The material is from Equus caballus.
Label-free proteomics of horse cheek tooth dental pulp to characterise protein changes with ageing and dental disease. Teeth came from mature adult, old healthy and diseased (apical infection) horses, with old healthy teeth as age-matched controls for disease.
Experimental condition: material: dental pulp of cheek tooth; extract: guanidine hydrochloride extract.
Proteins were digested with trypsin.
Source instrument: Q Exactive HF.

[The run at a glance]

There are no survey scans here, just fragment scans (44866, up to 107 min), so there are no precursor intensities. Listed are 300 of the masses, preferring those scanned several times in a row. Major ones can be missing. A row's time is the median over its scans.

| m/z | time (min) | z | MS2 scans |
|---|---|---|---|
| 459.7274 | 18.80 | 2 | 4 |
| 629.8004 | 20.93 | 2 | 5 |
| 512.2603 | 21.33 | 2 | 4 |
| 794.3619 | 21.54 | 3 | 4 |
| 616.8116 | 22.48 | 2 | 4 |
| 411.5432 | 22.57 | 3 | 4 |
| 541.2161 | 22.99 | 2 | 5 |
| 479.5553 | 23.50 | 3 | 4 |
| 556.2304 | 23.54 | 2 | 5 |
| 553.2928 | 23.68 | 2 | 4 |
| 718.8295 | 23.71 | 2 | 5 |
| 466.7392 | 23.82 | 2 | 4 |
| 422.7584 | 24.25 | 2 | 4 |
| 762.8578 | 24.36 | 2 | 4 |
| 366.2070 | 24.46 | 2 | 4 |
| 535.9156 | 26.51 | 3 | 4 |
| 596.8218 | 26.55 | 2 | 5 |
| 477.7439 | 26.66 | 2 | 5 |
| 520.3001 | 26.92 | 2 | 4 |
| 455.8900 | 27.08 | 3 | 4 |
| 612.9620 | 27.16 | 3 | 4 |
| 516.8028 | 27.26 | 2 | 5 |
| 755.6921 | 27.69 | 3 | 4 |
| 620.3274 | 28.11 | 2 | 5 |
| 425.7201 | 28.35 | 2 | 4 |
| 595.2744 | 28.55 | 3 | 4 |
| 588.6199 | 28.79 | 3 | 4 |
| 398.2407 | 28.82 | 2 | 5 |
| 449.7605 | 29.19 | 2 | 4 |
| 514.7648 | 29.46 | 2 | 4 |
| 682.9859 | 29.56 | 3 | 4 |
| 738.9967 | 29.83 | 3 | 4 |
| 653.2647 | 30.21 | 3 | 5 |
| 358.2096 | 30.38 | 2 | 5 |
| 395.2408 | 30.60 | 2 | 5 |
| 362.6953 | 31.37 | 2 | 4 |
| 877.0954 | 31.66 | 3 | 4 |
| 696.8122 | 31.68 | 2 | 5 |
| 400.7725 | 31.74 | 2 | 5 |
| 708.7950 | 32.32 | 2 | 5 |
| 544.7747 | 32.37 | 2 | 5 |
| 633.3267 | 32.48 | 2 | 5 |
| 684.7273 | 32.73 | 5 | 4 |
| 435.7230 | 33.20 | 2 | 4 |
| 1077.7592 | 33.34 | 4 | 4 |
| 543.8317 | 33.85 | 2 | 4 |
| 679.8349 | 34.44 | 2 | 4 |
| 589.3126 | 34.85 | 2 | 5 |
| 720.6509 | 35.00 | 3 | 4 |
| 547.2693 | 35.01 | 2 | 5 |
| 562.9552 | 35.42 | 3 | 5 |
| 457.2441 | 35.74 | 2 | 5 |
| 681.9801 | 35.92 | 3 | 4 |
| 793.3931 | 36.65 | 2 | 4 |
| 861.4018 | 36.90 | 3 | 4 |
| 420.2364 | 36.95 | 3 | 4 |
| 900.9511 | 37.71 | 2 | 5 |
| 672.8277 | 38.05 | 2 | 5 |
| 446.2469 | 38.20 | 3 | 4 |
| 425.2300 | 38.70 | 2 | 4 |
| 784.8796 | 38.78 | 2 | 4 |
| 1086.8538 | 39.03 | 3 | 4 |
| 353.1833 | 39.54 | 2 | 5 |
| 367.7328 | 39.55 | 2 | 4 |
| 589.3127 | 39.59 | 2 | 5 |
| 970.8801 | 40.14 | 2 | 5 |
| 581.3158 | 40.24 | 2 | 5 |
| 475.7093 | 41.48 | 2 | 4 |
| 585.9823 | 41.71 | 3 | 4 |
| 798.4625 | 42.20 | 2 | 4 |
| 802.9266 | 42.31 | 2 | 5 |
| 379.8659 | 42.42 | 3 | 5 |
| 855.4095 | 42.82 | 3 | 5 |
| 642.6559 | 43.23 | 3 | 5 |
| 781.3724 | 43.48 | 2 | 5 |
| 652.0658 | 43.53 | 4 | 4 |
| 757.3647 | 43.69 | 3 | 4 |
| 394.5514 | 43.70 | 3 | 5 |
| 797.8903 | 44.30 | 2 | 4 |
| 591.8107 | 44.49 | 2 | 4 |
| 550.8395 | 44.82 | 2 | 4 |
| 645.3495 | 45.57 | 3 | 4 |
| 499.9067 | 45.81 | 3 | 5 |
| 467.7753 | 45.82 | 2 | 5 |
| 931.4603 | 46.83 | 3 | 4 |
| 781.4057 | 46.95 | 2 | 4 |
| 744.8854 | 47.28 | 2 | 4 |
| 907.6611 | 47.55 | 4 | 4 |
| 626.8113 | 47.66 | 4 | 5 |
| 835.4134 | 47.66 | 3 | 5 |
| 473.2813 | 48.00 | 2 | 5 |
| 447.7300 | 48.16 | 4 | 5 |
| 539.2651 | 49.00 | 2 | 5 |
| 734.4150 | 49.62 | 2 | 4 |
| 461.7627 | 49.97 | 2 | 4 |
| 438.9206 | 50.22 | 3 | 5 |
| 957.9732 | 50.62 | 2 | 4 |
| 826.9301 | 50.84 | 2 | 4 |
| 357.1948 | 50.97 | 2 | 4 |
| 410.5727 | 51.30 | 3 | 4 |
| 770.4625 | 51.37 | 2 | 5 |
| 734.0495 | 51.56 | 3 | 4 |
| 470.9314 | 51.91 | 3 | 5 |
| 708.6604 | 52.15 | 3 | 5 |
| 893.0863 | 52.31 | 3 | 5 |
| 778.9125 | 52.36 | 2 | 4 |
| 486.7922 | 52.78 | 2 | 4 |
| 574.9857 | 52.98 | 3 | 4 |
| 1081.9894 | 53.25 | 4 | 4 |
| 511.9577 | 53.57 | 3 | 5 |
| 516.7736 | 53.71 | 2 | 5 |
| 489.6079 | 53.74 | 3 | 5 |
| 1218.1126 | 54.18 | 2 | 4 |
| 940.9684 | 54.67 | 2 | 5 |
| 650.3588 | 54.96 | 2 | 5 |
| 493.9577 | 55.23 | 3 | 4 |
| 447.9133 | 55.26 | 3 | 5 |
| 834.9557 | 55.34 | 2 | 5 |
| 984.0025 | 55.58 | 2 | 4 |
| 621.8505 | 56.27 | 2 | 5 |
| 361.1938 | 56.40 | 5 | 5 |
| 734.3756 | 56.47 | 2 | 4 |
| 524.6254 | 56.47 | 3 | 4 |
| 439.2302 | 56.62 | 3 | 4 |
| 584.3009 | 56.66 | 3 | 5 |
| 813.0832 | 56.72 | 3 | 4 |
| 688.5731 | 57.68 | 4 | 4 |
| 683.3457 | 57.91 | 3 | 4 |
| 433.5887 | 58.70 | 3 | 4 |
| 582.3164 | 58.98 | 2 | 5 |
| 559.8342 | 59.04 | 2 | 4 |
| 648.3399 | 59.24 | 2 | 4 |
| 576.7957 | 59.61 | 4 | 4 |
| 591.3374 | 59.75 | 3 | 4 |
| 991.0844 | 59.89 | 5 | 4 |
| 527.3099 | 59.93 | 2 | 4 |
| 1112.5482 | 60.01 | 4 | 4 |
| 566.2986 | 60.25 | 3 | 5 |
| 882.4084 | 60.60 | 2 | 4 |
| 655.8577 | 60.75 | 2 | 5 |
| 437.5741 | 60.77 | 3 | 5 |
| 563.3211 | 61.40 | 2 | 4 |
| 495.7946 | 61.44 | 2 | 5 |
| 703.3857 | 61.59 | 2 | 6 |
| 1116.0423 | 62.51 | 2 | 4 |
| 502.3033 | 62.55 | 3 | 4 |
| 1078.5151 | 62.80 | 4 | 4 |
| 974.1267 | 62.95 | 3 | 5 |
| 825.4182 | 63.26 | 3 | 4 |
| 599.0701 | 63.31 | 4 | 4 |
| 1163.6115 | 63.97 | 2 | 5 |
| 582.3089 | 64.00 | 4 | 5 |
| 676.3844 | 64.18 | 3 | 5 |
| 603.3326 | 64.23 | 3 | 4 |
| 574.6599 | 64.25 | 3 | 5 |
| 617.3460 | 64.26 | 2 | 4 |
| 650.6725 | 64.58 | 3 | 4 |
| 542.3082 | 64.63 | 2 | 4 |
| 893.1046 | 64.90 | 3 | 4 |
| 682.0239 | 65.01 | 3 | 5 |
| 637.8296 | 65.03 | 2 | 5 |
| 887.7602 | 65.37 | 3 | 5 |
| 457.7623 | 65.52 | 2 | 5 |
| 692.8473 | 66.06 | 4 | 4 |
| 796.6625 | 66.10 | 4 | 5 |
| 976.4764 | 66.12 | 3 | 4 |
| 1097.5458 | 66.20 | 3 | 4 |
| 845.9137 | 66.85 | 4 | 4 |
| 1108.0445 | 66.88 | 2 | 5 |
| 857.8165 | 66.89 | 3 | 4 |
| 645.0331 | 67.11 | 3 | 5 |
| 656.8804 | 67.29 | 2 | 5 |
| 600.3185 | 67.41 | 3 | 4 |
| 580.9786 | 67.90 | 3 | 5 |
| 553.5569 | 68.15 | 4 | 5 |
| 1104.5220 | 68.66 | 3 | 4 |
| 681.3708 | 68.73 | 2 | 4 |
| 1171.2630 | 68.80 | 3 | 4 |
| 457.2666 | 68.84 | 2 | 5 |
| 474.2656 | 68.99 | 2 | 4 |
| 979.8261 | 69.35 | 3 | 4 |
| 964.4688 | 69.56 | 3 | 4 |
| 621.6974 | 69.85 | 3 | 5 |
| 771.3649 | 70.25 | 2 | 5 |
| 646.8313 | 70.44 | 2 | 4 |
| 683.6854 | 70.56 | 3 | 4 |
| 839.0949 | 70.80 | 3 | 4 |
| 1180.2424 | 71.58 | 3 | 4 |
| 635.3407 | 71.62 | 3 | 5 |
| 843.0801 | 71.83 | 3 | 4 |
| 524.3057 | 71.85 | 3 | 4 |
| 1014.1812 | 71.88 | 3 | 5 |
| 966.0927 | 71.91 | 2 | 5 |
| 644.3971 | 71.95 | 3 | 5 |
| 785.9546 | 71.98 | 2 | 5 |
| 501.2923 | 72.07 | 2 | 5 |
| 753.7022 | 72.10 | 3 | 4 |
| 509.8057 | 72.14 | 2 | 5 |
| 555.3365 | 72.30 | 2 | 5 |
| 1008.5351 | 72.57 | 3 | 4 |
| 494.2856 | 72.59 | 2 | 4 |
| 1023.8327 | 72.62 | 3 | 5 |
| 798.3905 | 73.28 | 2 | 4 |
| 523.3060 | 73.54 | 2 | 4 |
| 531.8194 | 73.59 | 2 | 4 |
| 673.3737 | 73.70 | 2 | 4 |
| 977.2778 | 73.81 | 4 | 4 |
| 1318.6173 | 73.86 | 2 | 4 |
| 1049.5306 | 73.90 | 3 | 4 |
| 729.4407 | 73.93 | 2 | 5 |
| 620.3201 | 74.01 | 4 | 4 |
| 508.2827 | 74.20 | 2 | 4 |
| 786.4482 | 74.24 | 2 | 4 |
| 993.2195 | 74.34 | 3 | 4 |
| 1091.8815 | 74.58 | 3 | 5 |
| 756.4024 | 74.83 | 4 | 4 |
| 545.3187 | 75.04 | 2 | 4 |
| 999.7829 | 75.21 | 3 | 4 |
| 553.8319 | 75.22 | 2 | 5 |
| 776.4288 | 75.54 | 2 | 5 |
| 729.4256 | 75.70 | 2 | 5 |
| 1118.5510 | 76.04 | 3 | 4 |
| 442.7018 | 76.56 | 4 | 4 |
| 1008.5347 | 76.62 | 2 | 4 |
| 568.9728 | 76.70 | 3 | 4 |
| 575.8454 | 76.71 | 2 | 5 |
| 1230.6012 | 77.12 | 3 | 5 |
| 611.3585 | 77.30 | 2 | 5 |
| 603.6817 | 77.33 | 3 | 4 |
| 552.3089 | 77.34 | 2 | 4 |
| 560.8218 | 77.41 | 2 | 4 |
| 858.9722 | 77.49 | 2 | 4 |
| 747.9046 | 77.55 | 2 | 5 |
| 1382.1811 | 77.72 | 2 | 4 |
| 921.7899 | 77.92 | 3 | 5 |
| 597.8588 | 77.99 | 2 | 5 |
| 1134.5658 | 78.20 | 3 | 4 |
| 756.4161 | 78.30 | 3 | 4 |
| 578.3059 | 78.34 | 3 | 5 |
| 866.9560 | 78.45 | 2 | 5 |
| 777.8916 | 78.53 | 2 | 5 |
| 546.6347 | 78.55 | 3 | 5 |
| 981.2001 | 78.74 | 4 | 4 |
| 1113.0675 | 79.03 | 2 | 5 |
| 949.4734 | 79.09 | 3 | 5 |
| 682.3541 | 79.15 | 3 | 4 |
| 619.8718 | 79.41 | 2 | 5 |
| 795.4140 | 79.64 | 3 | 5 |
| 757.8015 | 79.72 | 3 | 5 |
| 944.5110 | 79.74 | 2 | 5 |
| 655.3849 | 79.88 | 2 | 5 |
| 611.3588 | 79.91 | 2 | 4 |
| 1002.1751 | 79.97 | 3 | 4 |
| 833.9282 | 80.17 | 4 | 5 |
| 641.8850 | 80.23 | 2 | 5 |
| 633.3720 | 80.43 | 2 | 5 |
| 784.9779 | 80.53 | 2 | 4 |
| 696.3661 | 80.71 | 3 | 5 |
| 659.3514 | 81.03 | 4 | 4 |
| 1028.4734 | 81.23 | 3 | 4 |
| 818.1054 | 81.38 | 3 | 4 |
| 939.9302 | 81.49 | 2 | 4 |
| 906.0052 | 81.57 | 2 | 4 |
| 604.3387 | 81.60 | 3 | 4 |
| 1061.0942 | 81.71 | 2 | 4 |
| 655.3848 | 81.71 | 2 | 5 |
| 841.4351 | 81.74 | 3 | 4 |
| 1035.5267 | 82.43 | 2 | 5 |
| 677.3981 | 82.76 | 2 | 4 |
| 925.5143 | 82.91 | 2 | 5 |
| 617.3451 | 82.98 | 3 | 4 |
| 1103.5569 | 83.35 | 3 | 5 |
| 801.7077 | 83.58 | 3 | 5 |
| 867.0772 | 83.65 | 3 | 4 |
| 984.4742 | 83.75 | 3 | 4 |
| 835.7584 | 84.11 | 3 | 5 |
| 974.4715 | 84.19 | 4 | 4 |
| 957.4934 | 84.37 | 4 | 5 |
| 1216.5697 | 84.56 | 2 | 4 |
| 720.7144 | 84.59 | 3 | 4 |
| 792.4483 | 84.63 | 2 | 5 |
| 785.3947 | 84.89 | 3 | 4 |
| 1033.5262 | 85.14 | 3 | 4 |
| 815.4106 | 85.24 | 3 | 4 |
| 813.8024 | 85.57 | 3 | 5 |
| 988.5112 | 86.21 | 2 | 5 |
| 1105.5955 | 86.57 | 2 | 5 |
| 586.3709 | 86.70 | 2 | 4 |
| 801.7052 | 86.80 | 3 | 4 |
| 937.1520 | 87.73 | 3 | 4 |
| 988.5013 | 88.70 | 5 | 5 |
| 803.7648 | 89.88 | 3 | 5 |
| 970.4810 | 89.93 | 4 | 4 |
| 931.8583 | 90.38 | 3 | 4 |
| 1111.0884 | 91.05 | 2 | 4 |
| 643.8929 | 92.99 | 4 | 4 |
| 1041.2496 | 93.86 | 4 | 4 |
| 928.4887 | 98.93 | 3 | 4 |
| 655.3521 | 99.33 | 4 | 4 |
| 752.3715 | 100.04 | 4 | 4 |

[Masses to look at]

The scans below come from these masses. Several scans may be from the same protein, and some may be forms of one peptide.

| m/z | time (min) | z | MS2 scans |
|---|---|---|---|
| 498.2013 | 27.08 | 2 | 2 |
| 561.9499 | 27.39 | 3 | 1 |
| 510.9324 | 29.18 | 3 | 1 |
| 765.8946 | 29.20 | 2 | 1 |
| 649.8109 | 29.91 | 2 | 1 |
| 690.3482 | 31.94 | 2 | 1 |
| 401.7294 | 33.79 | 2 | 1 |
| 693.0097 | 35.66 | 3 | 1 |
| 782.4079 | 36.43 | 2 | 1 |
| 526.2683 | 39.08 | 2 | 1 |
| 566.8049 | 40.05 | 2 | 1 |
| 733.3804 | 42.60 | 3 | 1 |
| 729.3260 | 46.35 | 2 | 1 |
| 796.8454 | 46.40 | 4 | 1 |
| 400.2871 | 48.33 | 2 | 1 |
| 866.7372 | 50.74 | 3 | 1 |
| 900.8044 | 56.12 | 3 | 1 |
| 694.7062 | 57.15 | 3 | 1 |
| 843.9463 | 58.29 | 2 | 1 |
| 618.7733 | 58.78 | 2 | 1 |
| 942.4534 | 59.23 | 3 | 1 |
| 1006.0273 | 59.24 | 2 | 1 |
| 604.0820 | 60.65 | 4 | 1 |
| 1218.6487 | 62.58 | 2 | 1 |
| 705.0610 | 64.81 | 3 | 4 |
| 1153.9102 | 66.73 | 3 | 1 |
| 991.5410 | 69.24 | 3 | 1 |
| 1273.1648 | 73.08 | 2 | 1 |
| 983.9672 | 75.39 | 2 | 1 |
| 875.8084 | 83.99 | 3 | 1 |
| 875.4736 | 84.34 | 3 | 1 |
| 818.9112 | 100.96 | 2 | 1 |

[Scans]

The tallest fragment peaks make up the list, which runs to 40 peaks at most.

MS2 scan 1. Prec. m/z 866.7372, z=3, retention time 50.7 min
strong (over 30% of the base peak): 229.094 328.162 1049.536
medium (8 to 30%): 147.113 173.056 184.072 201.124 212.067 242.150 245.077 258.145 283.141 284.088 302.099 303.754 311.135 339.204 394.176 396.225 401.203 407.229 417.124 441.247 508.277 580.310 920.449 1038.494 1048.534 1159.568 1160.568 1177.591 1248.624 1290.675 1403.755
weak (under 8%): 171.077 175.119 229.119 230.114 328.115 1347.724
What each peak is: 147.113 is y1 +K | 580.310 is y5 | 920.449 is y9 | 1177.591 is y11 +TR | 1248.624 is y12 +A | 173.056 is b2 +DG | 302.099 is b3 +E | 417.124 is b4 +D | 258.145 is y2-NH3 | 1160.568 is y11-NH3 | 284.088 is b3-H2O
Proposed sequence: DGEDLTQDTEFVATRPAGDGTFQK
Confidence in the match: highly likely, 90%
Competing matches: none found

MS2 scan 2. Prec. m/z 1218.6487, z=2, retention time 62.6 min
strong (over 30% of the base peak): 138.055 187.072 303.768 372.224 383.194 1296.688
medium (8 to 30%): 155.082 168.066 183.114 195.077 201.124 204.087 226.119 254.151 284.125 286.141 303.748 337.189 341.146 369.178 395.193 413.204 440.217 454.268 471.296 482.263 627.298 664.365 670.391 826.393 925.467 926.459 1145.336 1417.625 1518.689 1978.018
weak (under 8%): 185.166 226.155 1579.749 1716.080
What each peak is: 372.224 is y4 | 471.296 is y5 +V | 670.391 is y7 +AQ | 1296.688 is y13 | 187.072 is b2 +GE | 286.141 is b3 +V | 201.124 is y2-NH3 | 454.268 is y5-NH3 | 369.178 is b4-H2O | 440.217 is b5-H2O | 226.119 is int(APG) | 254.151 is int(PGV) | 383.194 is int(PGVE) | 413.204 is int(PSVE) | 482.263 is int(PGVEV) | 627.298 is int(PSVEVD)
Proposed sequence: GEVTAPGVEVSLPSVEVDAQVPGAK at M+1
Confidence in the match: highly likely, 90%
Competing matches: none found

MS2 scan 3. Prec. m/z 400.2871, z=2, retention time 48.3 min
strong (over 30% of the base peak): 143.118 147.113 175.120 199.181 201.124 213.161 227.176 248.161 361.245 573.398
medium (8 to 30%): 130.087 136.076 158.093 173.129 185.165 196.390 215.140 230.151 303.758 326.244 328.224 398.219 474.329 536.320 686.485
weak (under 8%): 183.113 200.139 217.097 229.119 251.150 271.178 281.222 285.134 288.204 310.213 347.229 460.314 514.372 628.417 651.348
What each peak is: 147.113 is y1 +K | 248.161 is y2 +T | 361.245 is y3 +L | 474.329 is y4 +L | 573.398 is y5 +V | 686.485 is y6 +L | 227.176 is b2 +LL | 326.244 is b3 +V | 130.087 is y1-NH3 | 230.151 is y2-H2O | 199.181 is a2 | 185.165 is int(LV-CO) | 213.161 is int(LV) | 215.140 is int(LT) | 310.213 is int(LLT-H2O) | 328.224 is int(LLT)
Proposed sequence: LLVLLTK
Confidence in the match: almost certain, 99%
Competing matches: none found

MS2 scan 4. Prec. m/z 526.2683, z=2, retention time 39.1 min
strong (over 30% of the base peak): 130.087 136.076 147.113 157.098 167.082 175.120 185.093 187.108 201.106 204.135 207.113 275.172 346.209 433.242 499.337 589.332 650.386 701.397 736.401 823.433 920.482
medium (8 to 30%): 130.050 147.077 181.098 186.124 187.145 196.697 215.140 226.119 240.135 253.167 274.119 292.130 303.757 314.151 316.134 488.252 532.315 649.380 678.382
What each peak is: 147.113 is y1 +K | 204.135 is y2 +G | 275.172 is y3 +A | 346.209 is y4 +A | 433.242 is y5 +S | 532.315 is y6 +V | 589.332 is y7 +G | 736.401 is y8 +F | 823.433 is y9 +S | 920.482 is y10 +P | 316.134 is b3 +MPS | 130.087 is y1-NH3 | 186.124 is y2-H2O | 187.108 is y2-NH3 | 201.106 is a2 | 157.098 is int(GV) | 167.082 is int(PS-H2O) | 185.093 is int(PS) | 274.119 is int(SFG-H2O) | 292.130 is int(SFG) | 488.252 is int(PSFGV)
Proposed sequence: MPSFGVSAAGK
Confidence in the match: almost certain, 99%
Competing matches: none found

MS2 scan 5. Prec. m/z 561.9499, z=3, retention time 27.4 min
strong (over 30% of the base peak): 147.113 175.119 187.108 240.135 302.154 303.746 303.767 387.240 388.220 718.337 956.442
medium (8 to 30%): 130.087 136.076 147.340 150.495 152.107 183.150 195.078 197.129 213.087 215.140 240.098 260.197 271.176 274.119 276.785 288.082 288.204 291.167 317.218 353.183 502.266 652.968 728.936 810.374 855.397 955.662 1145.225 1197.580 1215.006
What each peak is: 147.113 is y1 +K | 291.167 is y3 +GS | 388.220 is y4 +P | 502.266 is y5 +N | 718.337 is y7 +SE | 855.397 is y8 +H | 956.442 is y9 +T | 1197.580 is y12 +GAL | 130.087 is y1-NH3 | 240.135 is b3-H2O
Proposed sequence: GSLTQGALTHSENPGSK
Confidence in the match: almost certain, 99%
Competing matches: none found

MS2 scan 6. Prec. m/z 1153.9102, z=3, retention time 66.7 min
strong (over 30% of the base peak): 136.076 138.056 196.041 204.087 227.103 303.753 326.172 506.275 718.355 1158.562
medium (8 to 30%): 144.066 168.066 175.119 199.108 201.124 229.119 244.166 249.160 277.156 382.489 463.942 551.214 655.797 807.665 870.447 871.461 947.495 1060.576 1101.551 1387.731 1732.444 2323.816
What each peak is: 175.119 is y1 +R | 506.275 is y4 +MTV | 718.355 is y6 +PD | 947.495 is y8 +TK | 1060.576 is y9 +I | 277.156 is b2 +YL | 249.160 is a2 | 326.172 is int(PEV) | 136.076 is Imm-Y
Proposed sequence: YLPEVMGDGLANQINNPEVEVDITKPDMTVR at M+2
Confidence in the match: about even, 50%
Competing matches: none found

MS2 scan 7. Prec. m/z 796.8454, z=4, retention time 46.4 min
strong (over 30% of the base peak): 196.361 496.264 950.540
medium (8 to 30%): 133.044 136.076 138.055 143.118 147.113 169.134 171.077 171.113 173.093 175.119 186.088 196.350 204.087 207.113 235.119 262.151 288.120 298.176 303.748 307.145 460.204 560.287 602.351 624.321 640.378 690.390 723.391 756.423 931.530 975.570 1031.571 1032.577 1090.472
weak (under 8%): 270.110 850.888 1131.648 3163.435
What each peak is: 175.119 is y1 +R | 262.151 is y2 +S | 496.264 is y4 +PH | 624.321 is y5 +Q | 723.391 is y6 +V | 298.176 is b3 +TPV | 171.113 is a2 | 270.110 is int(AES-H2O) | 288.120 is int(AES) | 133.044 is Imm-C(cam)
Proposed sequence: TPVSDDAESTSMFDMRC(cam)EEEAAVQPHSR at M+2
Confidence in the match: highly likely, 90%
Competing matches: none found

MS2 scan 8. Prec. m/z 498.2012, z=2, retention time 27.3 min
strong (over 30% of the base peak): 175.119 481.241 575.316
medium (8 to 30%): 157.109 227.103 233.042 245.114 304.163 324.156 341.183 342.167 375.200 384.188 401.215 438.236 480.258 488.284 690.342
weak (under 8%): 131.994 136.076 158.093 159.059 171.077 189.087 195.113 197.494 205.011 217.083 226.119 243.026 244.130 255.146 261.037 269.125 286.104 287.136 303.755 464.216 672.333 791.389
What each peak is: no ion series assigned
Proposed sequence: not identified

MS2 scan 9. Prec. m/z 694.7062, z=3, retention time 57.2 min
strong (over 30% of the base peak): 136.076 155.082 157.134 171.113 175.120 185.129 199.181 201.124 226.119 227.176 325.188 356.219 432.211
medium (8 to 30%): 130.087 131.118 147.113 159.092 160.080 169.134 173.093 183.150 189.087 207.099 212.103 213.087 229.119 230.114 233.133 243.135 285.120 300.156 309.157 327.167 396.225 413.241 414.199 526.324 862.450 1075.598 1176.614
What each peak is: 207.099 is y2 +TS | 432.211 is y5 +PGA | 227.176 is b2 +II | 356.219 is b3 +E | 526.324 is b5 +VA | 189.087 is y2-H2O | 414.199 is y5-H2O | 199.181 is a2 | 212.103 is int(GAT-H2O) | 226.119 is int(PGA) | 230.114 is int(GAT) | 300.156 is int(EVA) | 325.188 is int(PQV) | 327.167 is int(TPGA) | 396.225 is int(VAPQ) | 413.241 is int(IEVA)
Proposed sequence: IIEVAPQVATQSVNPTPGATS at M+2
Confidence in the match: highly likely, 85%
Competing matches: none found

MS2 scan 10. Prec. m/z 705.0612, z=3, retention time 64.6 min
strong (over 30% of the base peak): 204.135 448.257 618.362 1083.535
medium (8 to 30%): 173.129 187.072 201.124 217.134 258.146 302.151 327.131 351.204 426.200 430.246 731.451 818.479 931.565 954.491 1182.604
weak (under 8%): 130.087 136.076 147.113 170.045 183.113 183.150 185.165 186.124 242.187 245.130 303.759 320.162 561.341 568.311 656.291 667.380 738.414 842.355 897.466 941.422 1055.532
What each peak is: 147.113 is y1 +K | 204.135 is y2 +G | 351.204 is y3 +F | 448.257 is y4 +P | 561.341 is y5 +L | 618.362 is y6 +G | 731.451 is y7 +L | 818.479 is y8 +S | 931.565 is y9 +I | 242.187 is b2 +KL | 568.311 is b5 +PND | 667.380 is b6 +V | 897.466 is b8 +TE | 954.491 is b9 +G | 1083.535 is b10 +E | 1182.604 is b11 +V | 130.087 is y1-NH3 | 186.124 is y2-H2O | 430.246 is y4-H2O | 1055.532 is a10 | 173.129 is int(VT-CO) | 183.113 is int(VT-H2O) | 187.072 is int(EG) | 201.124 is int(VT) | 217.134 is int(PF-CO) | 245.130 is int(PF) | 258.146 is int(SLG) | 302.151 is int(PFG) | 327.131 is int(PND) | 426.200 is int(PNDV) | 656.291 is int(PNDVTE)
Proposed sequence: KLPNDVTEGEVISLGLPFGK
Confidence in the match: almost certain, 99%
Competing matches: none found

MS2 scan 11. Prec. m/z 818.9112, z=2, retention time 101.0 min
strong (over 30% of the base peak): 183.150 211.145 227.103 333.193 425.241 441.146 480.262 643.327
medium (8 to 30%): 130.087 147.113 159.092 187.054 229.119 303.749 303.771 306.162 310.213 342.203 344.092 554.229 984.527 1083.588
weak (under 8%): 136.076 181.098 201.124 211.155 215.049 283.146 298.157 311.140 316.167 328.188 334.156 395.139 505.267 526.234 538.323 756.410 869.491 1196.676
What each peak is: 147.113 is y1 +K | 333.193 is y2 +W | 480.262 is y3 +F | 643.327 is y4 +Y | 756.410 is y5 +I | 869.491 is y6 +L | 984.527 is y7 +D | 1083.588 is y8 +V | 1196.676 is y9 +L | 215.049 is b2 +C(pyrocam)A | 344.092 is b3 +E | 441.146 is b4 +P | 554.229 is b5 +L | 130.087 is y1-NH3 | 316.167 is y2-NH3 | 187.054 is a2 | 526.234 is a5 | 183.150 is int(PL-CO) | 201.124 is int(DL-CO) | 211.145 is int(PL) | 227.103 is int(EP) | 229.119 is int(DL) | 283.146 is int(YF-CO) | 306.162 is int(FW-CO) | 310.213 is int(PLV) | 311.140 is int(YF) | 328.188 is int(LVD) | 334.156 is int(FW) | 342.203 is int(DLI) | 425.241 is int(PLVD) | 505.267 is int(DLIY) | 538.323 is int(PLVDL) | 136.076 is Imm-Y | 159.092 is Imm-W
Proposed sequence: C(pyrocam)AEPLVDLIYFWK
Confidence in the match: more likely than not, 75%
Competing matches: none found

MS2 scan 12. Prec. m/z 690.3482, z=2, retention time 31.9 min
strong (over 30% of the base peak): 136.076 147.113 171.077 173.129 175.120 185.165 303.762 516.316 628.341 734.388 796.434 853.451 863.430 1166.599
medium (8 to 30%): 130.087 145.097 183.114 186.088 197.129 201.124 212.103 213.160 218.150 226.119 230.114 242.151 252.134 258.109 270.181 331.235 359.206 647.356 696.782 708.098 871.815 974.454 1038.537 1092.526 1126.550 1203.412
What each peak is: 147.113 is y1 +K | 218.150 is y2 +A | 331.235 is y3 +L | 516.316 is y5 +GQ | 647.356 is y6 +M | 734.388 is y7 +S | 863.430 is y8 +E | 201.124 is b2 +LS | 130.087 is y1-NH3 | 974.454 is y9-NH3 | 183.114 is b2-H2O | 173.129 is a2
Proposed sequence: LSSTQESMGQLAK
Confidence in the match: almost certain, 99%
Competing matches: none found

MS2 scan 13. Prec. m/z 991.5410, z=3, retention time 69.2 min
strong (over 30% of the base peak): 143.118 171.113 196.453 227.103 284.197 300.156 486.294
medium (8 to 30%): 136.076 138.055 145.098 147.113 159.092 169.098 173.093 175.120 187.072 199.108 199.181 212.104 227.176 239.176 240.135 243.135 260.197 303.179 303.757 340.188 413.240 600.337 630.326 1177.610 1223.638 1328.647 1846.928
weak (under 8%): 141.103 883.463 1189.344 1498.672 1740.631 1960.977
What each peak is: 147.113 is y1 +K | 260.197 is y2 +I | 486.294 is y4 +PE | 600.337 is y5 +N | 1223.638 is y21^2 | 171.113 is b2 +GL | 284.197 is b3 +L | 143.118 is a2 | 141.103 is int(PA-CO) | 169.098 is int(PA) | 199.108 is int(EP-CO) | 199.181 is int(LL-CO) | 212.104 is int(NP) | 227.103 is int(EP) | 227.176 is int(LL) | 240.135 is int(PAA) | 243.135 is int(IE) | 340.188 is int(IEP) | 136.076 is Imm-Y
Proposed sequence: GLLIEPAANNYLLAERDIYLENPEIK at M+1
Confidence in the match: highly likely, 90%
Competing matches: none found

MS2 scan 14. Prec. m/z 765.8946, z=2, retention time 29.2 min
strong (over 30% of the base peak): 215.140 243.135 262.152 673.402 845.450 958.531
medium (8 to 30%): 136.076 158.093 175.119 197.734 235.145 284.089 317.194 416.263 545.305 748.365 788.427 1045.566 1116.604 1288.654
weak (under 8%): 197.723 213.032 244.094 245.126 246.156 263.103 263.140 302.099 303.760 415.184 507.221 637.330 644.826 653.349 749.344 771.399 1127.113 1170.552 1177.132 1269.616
What each peak is: 175.119 is y1 +R | 246.156 is y2 +A | 317.194 is y3 +A | 416.263 is y4 +V | 545.305 is y5 +E | 673.402 is y6 +K | 788.427 is y7 +D | 845.450 is y8 +G | 958.531 is y9 +L | 1045.566 is y10 +S | 1116.604 is y11 +A | 1288.654 is y13 +GD | 644.826 is y13^2 | 243.135 is b2 +LE | 415.184 is b4 +GD | 158.093 is y1-NH3 | 771.399 is y7-NH3 | 215.140 is a2 | 244.094 is int(GDA) | 284.089 is int(EGD-H2O) | 302.099 is int(EGD)
Proposed sequence: LEGDASLGDKEVAAR
Confidence in the match: almost certain, 99%
Competing matches: none found

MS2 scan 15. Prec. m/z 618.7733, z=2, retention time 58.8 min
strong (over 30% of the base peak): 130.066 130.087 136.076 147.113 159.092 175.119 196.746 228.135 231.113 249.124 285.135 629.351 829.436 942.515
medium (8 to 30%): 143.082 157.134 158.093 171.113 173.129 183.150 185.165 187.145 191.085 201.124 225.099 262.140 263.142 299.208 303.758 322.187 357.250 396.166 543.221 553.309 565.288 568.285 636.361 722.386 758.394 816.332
What each peak is: 263.142 is y2 +ML | 285.135 is b2 +HF | 543.221 is b4 +EE | 816.332 is b6 +WS | 396.166 is b3-H2O | 159.092 is Imm-W
Proposed sequence: HFEEWSASML
Confidence in the match: highly likely, 90%
Competing matches: none found
Likely co-fragmented peptide: IGGVQQDTILAEGLHFR [z=3] - 171.113 is b2 | 175.119 is y1 | 228.135 is b3 | 322.187 is y2 | 629.351 is y5 | 758.394 is y6 | 829.436 is y7 | 942.515 is y8

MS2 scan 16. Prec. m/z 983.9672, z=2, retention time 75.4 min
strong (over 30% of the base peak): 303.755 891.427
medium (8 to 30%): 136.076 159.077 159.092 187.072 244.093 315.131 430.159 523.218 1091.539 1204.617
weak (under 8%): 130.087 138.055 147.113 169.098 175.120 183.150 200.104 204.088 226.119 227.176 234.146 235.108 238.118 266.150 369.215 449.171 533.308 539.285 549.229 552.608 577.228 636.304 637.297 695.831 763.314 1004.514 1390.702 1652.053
What each peak is: 147.113 is y1 +K | 523.218 is y4 +C(cam)SE | 636.304 is y5 +L | 891.427 is y8 +PGT | 1004.514 is y9 +L | 1091.539 is y10 +S | 1204.617 is y11 +I | 1390.702 is y12 +W | 187.072 is b2 +DA | 315.131 is b3 +Q | 430.159 is b4 +D | 577.228 is b5 +F | 763.314 is b6 +W | 130.087 is y1-NH3 | 159.077 is a2 | 549.229 is a5 | 200.104 is int(AQ) | 244.093 is int(QD) | 369.215 is int(LPGT) | 159.092 is Imm-W
Proposed sequence: DAQDFWISLPGTLC(cam)SEK
Confidence in the match: almost certain, 99%
Competing matches: none found

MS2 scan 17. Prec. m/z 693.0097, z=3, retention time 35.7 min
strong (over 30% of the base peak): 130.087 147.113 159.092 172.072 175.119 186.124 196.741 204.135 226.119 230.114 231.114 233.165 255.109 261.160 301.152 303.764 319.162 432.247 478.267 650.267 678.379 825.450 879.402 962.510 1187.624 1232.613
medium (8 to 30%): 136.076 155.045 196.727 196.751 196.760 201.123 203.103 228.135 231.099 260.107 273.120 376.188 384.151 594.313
What each peak is: 175.119 is y1 +R | 678.379 is y6 | 825.450 is y7 +F | 962.510 is y8 +H | 1187.624 is y10 +PQ | 594.313 is y10^2 | 172.072 is b2 +GN | 273.120 is b3 +T | 155.045 is b2-NH3 | 255.109 is b3-H2O | 384.151 is b4-H2O
Proposed sequence: GNTELASSEPQHFTTTVTR at M+1
Confidence in the match: highly likely, 90%
Competing matches: none found

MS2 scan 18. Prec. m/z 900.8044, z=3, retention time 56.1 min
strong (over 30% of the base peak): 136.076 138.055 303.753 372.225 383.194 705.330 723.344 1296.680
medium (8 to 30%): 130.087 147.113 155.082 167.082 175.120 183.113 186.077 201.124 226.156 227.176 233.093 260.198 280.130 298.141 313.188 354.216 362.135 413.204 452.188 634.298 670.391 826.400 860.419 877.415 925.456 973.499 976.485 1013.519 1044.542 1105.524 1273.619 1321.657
What each peak is: 147.113 is y1 +K | 372.225 is y4 +PGA | 670.391 is y7 +AQV | 1013.519 is y10 +EVD | 1296.680 is y13 +PSV | 452.188 is b5 | 723.344 is b8 +VTA | 877.415 is b10 +PG | 976.485 is b11 +V | 1105.524 is b12 +E | 130.087 is y1-NH3 | 201.124 is y2-NH3 | 354.216 is y4-H2O | 634.298 is b7-H2O | 705.330 is b8-H2O | 1273.619 is b14-H2O | 155.082 is int(PG) | 383.194 is int(PGVE) | 413.204 is int(PSVE)
Proposed sequence: GAHGEVTAPGVEVSLPSVEVDAQVPGAK
Confidence in the match: highly likely, 90%
Competing matches: none found

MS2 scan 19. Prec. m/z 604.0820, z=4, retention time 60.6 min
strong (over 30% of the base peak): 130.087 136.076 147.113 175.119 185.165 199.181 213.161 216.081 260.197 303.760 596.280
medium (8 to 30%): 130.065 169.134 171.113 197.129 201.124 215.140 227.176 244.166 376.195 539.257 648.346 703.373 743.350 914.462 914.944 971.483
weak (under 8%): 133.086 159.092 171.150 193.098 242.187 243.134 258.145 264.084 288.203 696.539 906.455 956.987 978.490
What each peak is: no ion series assigned
Proposed sequence: no reliable match

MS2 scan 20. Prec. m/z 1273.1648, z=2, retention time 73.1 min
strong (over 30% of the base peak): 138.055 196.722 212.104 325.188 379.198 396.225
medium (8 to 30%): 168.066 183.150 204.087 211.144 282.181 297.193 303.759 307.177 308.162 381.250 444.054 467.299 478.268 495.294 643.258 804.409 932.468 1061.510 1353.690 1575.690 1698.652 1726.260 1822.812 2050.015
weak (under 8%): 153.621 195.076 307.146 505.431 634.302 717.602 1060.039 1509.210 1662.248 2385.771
What each peak is: 634.302 is y5 | 804.409 is y7 +GL | 932.468 is y9 +GA | 1061.510 is y10 +E | 2050.015 is y19 | 212.104 is b2 +NP | 325.188 is b3 +L | 396.225 is b4 +A | 495.294 is b5 +V | 195.076 is b2-NH3 | 307.177 is b3-H2O | 308.162 is b3-NH3 | 379.198 is b4-NH3 | 478.268 is b5-NH3 | 297.193 is a3 | 467.299 is a5 | 183.150 is int(PL-CO) | 211.144 is int(PL) | 282.181 is int(PLA) | 381.250 is int(PLAV)
Proposed sequence: NPLAVPLLGC(cam)TFTVEGAGLTEEQK at M+1
Confidence in the match: highly likely, 90%
Competing matches: none found

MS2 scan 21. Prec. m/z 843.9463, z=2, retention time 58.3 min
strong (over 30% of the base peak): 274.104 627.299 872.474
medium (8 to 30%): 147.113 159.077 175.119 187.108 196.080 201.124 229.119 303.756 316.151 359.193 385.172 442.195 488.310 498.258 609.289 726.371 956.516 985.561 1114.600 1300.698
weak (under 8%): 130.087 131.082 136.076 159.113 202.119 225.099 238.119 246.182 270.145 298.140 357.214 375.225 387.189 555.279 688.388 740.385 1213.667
What each peak is: 147.113 is y1 +K | 246.182 is y2 +V | 375.225 is y3 +E | 488.310 is y4 +L | 688.388 is y6 +AE | 872.474 is y8 +PS | 985.561 is y9 +L | 1114.600 is y10 +E | 1213.667 is y11 +V | 1300.698 is y12 +S | 159.077 is b2 +TG | 274.104 is b3 +D | 387.189 is b4 +L | 130.087 is y1-NH3 | 357.214 is y3-H2O | 555.279 is b6-H2O | 131.082 is a2 | 359.193 is a4 | 159.113 is int(SV-CO) | 187.108 is int(SV) | 201.124 is int(LS) | 229.119 is int(DL) | 298.140 is int(DLS-H2O) | 316.151 is int(DLS) | 385.172 is int(PSAE) | 498.258 is int(PSAEL) | 627.299 is int(PSAELE)
Proposed sequence: TGDLSVELPSAELEVK
Confidence in the match: almost certain, 99%
Competing matches: none found

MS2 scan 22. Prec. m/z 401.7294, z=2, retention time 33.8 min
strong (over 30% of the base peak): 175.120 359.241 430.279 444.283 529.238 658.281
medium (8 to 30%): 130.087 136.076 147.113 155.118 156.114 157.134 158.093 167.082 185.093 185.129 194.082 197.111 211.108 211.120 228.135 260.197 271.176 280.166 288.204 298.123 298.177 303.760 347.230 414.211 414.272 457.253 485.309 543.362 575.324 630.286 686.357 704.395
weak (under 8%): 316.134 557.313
What each peak is: 147.113 is y1 +K | 260.197 is y2 +I | 347.230 is y3 +S | 444.283 is y4 +P | 575.324 is y5 +M | 228.135 is b2 +VQ | 130.087 is y1-NH3 | 557.313 is y5-H2O | 686.357 is y6-NH3 | 211.108 is b2-NH3 | 280.166 is int(PSI-H2O) | 298.123 is int(MPS-H2O) | 298.177 is int(PSI) | 316.134 is int(MPS)
Proposed sequence: VQMPSIK
Confidence in the match: almost certain, 99%
Competing matches: none found
Likely co-fragmented peptide: ARADDELAALR [z=3] - 175.120 is y1 | 288.204 is y2 | 359.241 is y3 | 414.211 is b4 | 430.279 is y4 | 529.238 is b5 | 543.362 is y5 | 658.281 is b6

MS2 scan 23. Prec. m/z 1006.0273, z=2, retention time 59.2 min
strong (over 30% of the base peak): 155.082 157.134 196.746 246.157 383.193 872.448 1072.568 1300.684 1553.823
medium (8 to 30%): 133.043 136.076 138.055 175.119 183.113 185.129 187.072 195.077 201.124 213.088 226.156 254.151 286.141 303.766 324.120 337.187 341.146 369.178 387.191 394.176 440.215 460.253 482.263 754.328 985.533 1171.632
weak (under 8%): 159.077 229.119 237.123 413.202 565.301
What each peak is: 175.119 is y1 +R | 246.157 is y2 +A | 460.253 is y4 +VD | 872.448 is y8 | 985.533 is y9 +L | 1072.568 is y10 +S | 1171.632 is y11 +V | 1300.684 is y12 +E | 1553.823 is y15 +PGV | 187.072 is b2 +GE | 286.141 is b3 +V | 387.191 is b4 +T | 369.178 is b4-H2O | 440.215 is b5-H2O | 159.077 is a2 | 155.082 is int(PG) | 183.113 is int(VT-H2O) | 201.124 is int(VT) | 229.119 is int(EV) | 254.151 is int(PGV) | 383.193 is int(PGVE) | 413.202 is int(PSVE) | 482.263 is int(PGVEV)
Proposed sequence: GEVTAPGVEVSLPSVEVDAR
Confidence in the match: almost certain, 99%
Competing matches: none found

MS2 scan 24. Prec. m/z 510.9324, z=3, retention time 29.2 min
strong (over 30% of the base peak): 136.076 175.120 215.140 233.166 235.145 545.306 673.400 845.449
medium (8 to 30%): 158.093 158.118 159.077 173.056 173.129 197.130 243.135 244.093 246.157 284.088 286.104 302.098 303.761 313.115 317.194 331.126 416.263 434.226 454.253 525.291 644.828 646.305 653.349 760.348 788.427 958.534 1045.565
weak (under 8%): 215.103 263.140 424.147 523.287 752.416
The same neutral mass as scan 14, at another charge and at about the same time. The peaks in common include scan 14's y4, y5, y6, y7, y8, y9, y10 and y13^2.
What each peak is: 175.120 is y1 +R | 246.157 is y2 +A | 317.194 is y3 +A | 416.263 is y4 +V | 545.306 is y5 +E | 673.400 is y6 +K | 788.427 is y7 +D | 845.449 is y8 +G | 958.534 is y9 +L | 1045.565 is y10 +S | 523.287 is y10^2 | 644.828 is y13^2 +GDA | 243.135 is b2 +LE | 158.093 is y1-NH3 | 215.140 is a2 | 159.077 is int(AS) | 173.056 is int(GD) | 244.093 is int(GDA) | 284.088 is int(EGD-H2O) | 302.098 is int(EGD) | 331.126 is int(GDAS)
Proposed sequence: LEGDASLGDKEVAAR
Confidence in the match: almost certain, 99%
Competing matches: none found

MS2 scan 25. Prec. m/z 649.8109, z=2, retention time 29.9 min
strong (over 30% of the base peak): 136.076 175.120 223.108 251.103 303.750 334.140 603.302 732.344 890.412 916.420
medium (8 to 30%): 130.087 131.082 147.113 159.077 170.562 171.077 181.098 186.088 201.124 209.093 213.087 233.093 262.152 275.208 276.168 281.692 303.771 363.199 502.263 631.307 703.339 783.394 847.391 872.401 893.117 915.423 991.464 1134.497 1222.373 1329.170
What each peak is: 175.120 is y1 +R | 603.302 is y5 | 732.344 is y6 +E | 890.412 is y8 +GT | 991.464 is y9 +T | 209.093 is b2 +(pyro)-QP | 872.401 is y8-H2O | 181.098 is a2 | 136.076 is Imm-Y
Proposed sequence: (pyro)-QPVTGTEGAHYR
Confidence in the match: almost certain, 99%
Competing matches: none found

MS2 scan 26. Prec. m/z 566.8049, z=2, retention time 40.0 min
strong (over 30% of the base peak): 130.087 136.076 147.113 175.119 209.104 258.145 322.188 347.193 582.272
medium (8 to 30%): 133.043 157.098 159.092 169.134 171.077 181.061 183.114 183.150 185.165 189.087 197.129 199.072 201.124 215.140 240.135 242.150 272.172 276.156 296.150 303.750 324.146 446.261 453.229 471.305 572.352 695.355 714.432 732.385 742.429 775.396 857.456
What each peak is: 147.113 is y1 +K | 276.156 is y2 +E | 857.456 is b7 | 130.087 is y1-NH3 | 258.145 is y2-H2O
Proposed sequence: EDLRVLMEK
Confidence in the match: highly likely, 90%
Competing matches: none found

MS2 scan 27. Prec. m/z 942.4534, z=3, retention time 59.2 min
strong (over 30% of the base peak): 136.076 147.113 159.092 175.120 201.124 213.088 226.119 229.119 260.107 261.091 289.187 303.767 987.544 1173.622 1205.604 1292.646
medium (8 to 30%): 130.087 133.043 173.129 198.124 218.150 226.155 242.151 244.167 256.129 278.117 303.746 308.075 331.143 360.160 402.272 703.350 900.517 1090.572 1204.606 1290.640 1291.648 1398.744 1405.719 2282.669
What each peak is: 147.113 is y1 +K | 218.150 is y2 +A | 289.187 is y3 +A | 402.272 is y4 +I | 900.517 is y8 | 987.544 is y9 +S | 1173.622 is y10 +W | 1398.744 is y12 +PQ | 229.119 is b2 +VE | 360.160 is b3 +M | 130.087 is y1-NH3 | 201.124 is a2 | 198.124 is int(PQ-CO) | 213.088 is int(DP) | 226.119 is int(PQ) | 242.151 is int(QL) | 261.091 is int(EM) | 159.092 is Imm-W
Proposed sequence: VEMFFKDDANNDPQWSQEQLIAAK at M+1
Confidence in the match: highly likely, 85%
Competing matches: none found

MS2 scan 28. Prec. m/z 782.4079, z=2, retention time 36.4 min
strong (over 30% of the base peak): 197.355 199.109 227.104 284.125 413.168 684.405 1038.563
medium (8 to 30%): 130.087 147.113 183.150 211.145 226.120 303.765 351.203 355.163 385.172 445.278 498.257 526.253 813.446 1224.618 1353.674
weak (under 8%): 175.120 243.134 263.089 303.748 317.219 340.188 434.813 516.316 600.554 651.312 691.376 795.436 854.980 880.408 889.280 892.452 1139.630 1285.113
What each peak is: 147.113 is y1 +K | 317.219 is y3 +GL | 445.278 is y5 +GA | 516.316 is y6 +A | 684.405 is y8 +PA | 813.446 is y9 +E | 1038.563 is y11 +PQ | 1224.618 is y13 +GE | 1353.674 is y14 +E | 211.145 is b2 +LP | 340.188 is b3 +E | 526.253 is b5 +GE | 880.408 is b8 +PQE | 130.087 is y1-NH3 | 795.436 is y9-H2O | 183.150 is a2 | 498.257 is a5 | 199.109 is int(PE-CO) | 226.120 is int(PQ) | 227.104 is int(PE) | 284.125 is int(PEG) | 355.163 is int(EPQ) | 413.168 is int(PEGE)
Proposed sequence: LPEGEPQEPAAGAGLK
Confidence in the match: almost certain, 99%
Competing matches: none found

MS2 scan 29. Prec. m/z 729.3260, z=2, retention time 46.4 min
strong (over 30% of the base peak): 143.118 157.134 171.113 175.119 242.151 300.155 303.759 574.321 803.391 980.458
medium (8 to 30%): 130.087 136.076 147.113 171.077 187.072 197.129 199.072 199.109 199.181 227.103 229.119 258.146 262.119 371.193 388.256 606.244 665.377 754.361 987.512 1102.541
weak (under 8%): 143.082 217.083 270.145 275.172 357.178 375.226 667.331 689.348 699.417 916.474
What each peak is: 147.113 is y1 +K | 375.226 is y3 +LD | 667.331 is y5 +YE | 754.361 is y6 +S | 980.458 is y8 +PE | 217.083 is b2 +ES | 130.087 is y1-NH3 | 199.072 is b2-H2O | 136.076 is Imm-Y
Proposed sequence: ESFNPESYELDK
Confidence in the match: almost certain, 99%
Competing matches: none found
Likely co-fragmented peptide: VAAIDALNDGELQK [z=2] - 171.113 is b2 | 242.151 is b3 | 275.172 is y2 | 388.256 is y3 | 574.321 is y5 | 689.348 is y6 | 803.391 is y7 | 916.474 is y8 | 987.512 is y9 | 1102.541 is y10

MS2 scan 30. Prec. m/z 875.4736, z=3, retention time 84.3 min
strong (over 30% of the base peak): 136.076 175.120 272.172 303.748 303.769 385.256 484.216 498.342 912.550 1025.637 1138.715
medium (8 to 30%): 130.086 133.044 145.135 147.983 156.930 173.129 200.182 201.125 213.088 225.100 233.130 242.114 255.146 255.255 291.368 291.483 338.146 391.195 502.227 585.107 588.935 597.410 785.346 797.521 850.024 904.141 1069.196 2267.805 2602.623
What each peak is: 175.120 is y1 +R | 272.172 is y2 +P | 385.256 is y3 +L | 498.342 is y4 +L | 597.410 is y5 +V | 797.521 is y7 +SL | 912.550 is y8 +D | 1025.637 is y9 +I | 1138.715 is y10 +L | 502.227 is b6 | 785.346 is b9 +PDA | 255.146 is y2-NH3 | 484.216 is b6-H2O | 173.129 is int(SL-CO) | 201.125 is int(SL) | 213.088 is int(PD) | 242.114 is int(SGP) | 136.076 is Imm-Y
Proposed sequence: TGGSAQPDAPYSGPSLLIDSLVLLPR
Confidence in the match: highly likely, 90%
Competing matches: none found

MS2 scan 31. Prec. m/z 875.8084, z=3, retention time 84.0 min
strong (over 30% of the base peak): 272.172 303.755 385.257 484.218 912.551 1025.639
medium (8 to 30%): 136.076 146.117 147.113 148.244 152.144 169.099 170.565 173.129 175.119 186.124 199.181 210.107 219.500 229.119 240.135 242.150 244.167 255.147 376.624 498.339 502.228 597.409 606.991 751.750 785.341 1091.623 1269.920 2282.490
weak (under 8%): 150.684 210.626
What each peak is: 175.119 is y1 +R | 272.172 is y2 +P | 385.257 is y3 +L | 498.339 is y4 +L | 597.409 is y5 +V | 912.551 is y8 +DSL | 1025.639 is y9 +I | 502.228 is b6 | 785.341 is b9 +PDA | 255.147 is y2-NH3 | 484.218 is b6-H2O | 169.099 is int(AP) | 229.119 is int(ID) | 136.076 is Imm-Y
Proposed sequence: TGGSAQPDAPYSGPSLLIDSLVLLPR at M+1
Confidence in the match: highly likely, 90%
Competing matches: none found

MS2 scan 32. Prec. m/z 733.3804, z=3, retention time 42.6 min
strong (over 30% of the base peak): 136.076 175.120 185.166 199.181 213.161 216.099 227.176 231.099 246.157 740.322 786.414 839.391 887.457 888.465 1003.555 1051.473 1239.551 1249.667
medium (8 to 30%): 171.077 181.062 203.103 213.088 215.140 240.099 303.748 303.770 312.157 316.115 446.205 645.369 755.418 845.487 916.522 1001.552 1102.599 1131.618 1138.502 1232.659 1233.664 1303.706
What each peak is: 645.369 is y6 | 845.487 is y8 +LS | 916.522 is y9 +A | 1003.555 is y10 +S | 1131.618 is y11 +Q | 1232.659 is y12 +T | 1303.706 is y13 +A | 213.161 is b2 +LV | 185.166 is a2 | 136.076 is Imm-Y | 1233.664 is y12 M+1
Proposed sequence: LVTEMGTYATQSALSSSRPAK
Confidence in the match: highly likely, 90%
Competing matches: none found

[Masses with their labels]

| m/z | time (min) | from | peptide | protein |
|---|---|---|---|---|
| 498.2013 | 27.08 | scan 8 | unlabelled | - |
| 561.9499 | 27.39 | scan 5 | GSLTQGALTHSENPGSK | LIMCH1 |
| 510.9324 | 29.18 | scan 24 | LEGDASLGDKEVAAR | AHNAK nucleoprotein 2 (A0A9L0S2L4) |
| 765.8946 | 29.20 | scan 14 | LEGDASLGDKEVAAR | AHNAK nucleoprotein 2 (A0A9L0S2L4) |
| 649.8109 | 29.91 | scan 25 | (pyro)-QPVTGTEGAHYR | LMCD1 |
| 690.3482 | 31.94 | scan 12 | LSSTQESMGQLAK | HIP1 |
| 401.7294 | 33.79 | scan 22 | VQMPSIK | AHNAK nucleoprotein 2 (A0A9L0S2L4) |
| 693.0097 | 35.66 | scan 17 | GNTELASSEPQHFTTTVTR at M+1 | LIMCH1 |
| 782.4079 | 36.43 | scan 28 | LPEGEPQEPAAGAGLK | AHNAK nucleoprotein 2 (A0A9L0S2L4) |
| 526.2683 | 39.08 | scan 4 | MPSFGVSAAGK | AHNAK nucleoprotein 2 (A0A9L0S2L4) |
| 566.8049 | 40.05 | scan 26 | EDLRVLMEK | Protein S100-A10 (A0A9L0TBL5) |
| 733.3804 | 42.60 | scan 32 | LVTEMGTYATQSALSSSRPAK | COPB1 |
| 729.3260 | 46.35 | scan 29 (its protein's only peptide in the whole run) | ESFNPESYELDK | SEPHS1 (rests on one peptide) |
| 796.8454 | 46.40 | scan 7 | TPVSDDAESTSMFDMRC(cam)EEEAAVQPHSR at M+2 | LIMCH1 |
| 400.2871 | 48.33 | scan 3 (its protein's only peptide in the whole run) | LLVLLTK | GOLGA2 (rests on one peptide) |
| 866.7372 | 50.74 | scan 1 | DGEDLTQDTEFVATRPAGDGTFQK | Eqca-1 |
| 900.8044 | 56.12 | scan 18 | GAHGEVTAPGVEVSLPSVEVDAQVPGAK | AHNAK nucleoprotein 2 (A0A9L0S2L4) |
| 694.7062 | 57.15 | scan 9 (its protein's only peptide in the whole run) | IIEVAPQVATQSVNPTPGATS at M+2 | SEPHS1 (rests on one peptide) |
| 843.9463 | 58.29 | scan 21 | TGDLSVELPSAELEVK | AHNAK nucleoprotein 2 (A0A9L0S2L4) |
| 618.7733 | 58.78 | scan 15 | HFEEWSASML | MT-CO2 |
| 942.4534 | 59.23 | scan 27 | VEMFFKDDANNDPQWSQEQLIAAK at M+1 | PAICS |
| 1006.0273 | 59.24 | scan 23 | GEVTAPGVEVSLPSVEVDAR | AHNAK nucleoprotein 2 (A0A9L0S2L4) |
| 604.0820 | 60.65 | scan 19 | unlabelled | - |
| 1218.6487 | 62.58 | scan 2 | GEVTAPGVEVSLPSVEVDAQVPGAK at M+1 | AHNAK nucleoprotein 2 (A0A9L0S2L4) |
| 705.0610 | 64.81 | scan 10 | KLPNDVTEGEVISLGLPFGK | PTBP1 |
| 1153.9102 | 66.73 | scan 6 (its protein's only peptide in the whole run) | YLPEVMGDGLANQINNPEVEVDITKPDMTVR at M+2 (uncertain) | GPC1, if the peptide is right (rests on one peptide) |
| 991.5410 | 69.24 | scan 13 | GLLIEPAANNYLLAERDIYLENPEIK at M+1 | TGM2 |
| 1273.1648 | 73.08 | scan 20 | NPLAVPLLGC(cam)TFTVEGAGLTEEQK at M+1 | TGM2 |
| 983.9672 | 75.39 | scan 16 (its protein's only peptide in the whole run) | DAQDFWISLPGTLC(cam)SEK | GPC1 (rests on one peptide) |
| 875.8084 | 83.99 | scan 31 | TGGSAQPDAPYSGPSLLIDSLVLLPR at M+1 | LAMB2 |
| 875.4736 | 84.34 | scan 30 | TGGSAQPDAPYSGPSLLIDSLVLLPR | LAMB2 |
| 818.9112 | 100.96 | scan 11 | C(pyrocam)AEPLVDLIYFWK (uncertain) | LMCD1, if the peptide is right |

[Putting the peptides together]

- Scans 2, 4, 14, 18, 21, 22, 23, 24 and 28: 8 peptides of AHNAK nucleoprotein 2 (A0A9L0S2L4). These scans cover residues 44-59, 67-82, 88-94, 119-158, 445-464, 495-505 and 610-637 of its 1888 residues.
- Scans 5, 7 and 17: 3 peptides of LIM and calponin homology domains 1 (LIMCH1, A0A3Q2GZ75). These scans cover residues 858-885, 1192-1210 and 1437-1453 of its 1598 residues.
- Scans 9 and 29: 2 peptides of Selenide, water dikinase 1 (SEPHS1, F7CD67). These scans cover residues 33-44 and 410-430 of its 430 residues.
- Scans 13 and 20: 2 peptides of Protein-glutamine gamma-glutamyltransferase 2 (TGM2, A0A9L0SSX2). These scans cover residues 484-509 and 530-553 of its 606 residues.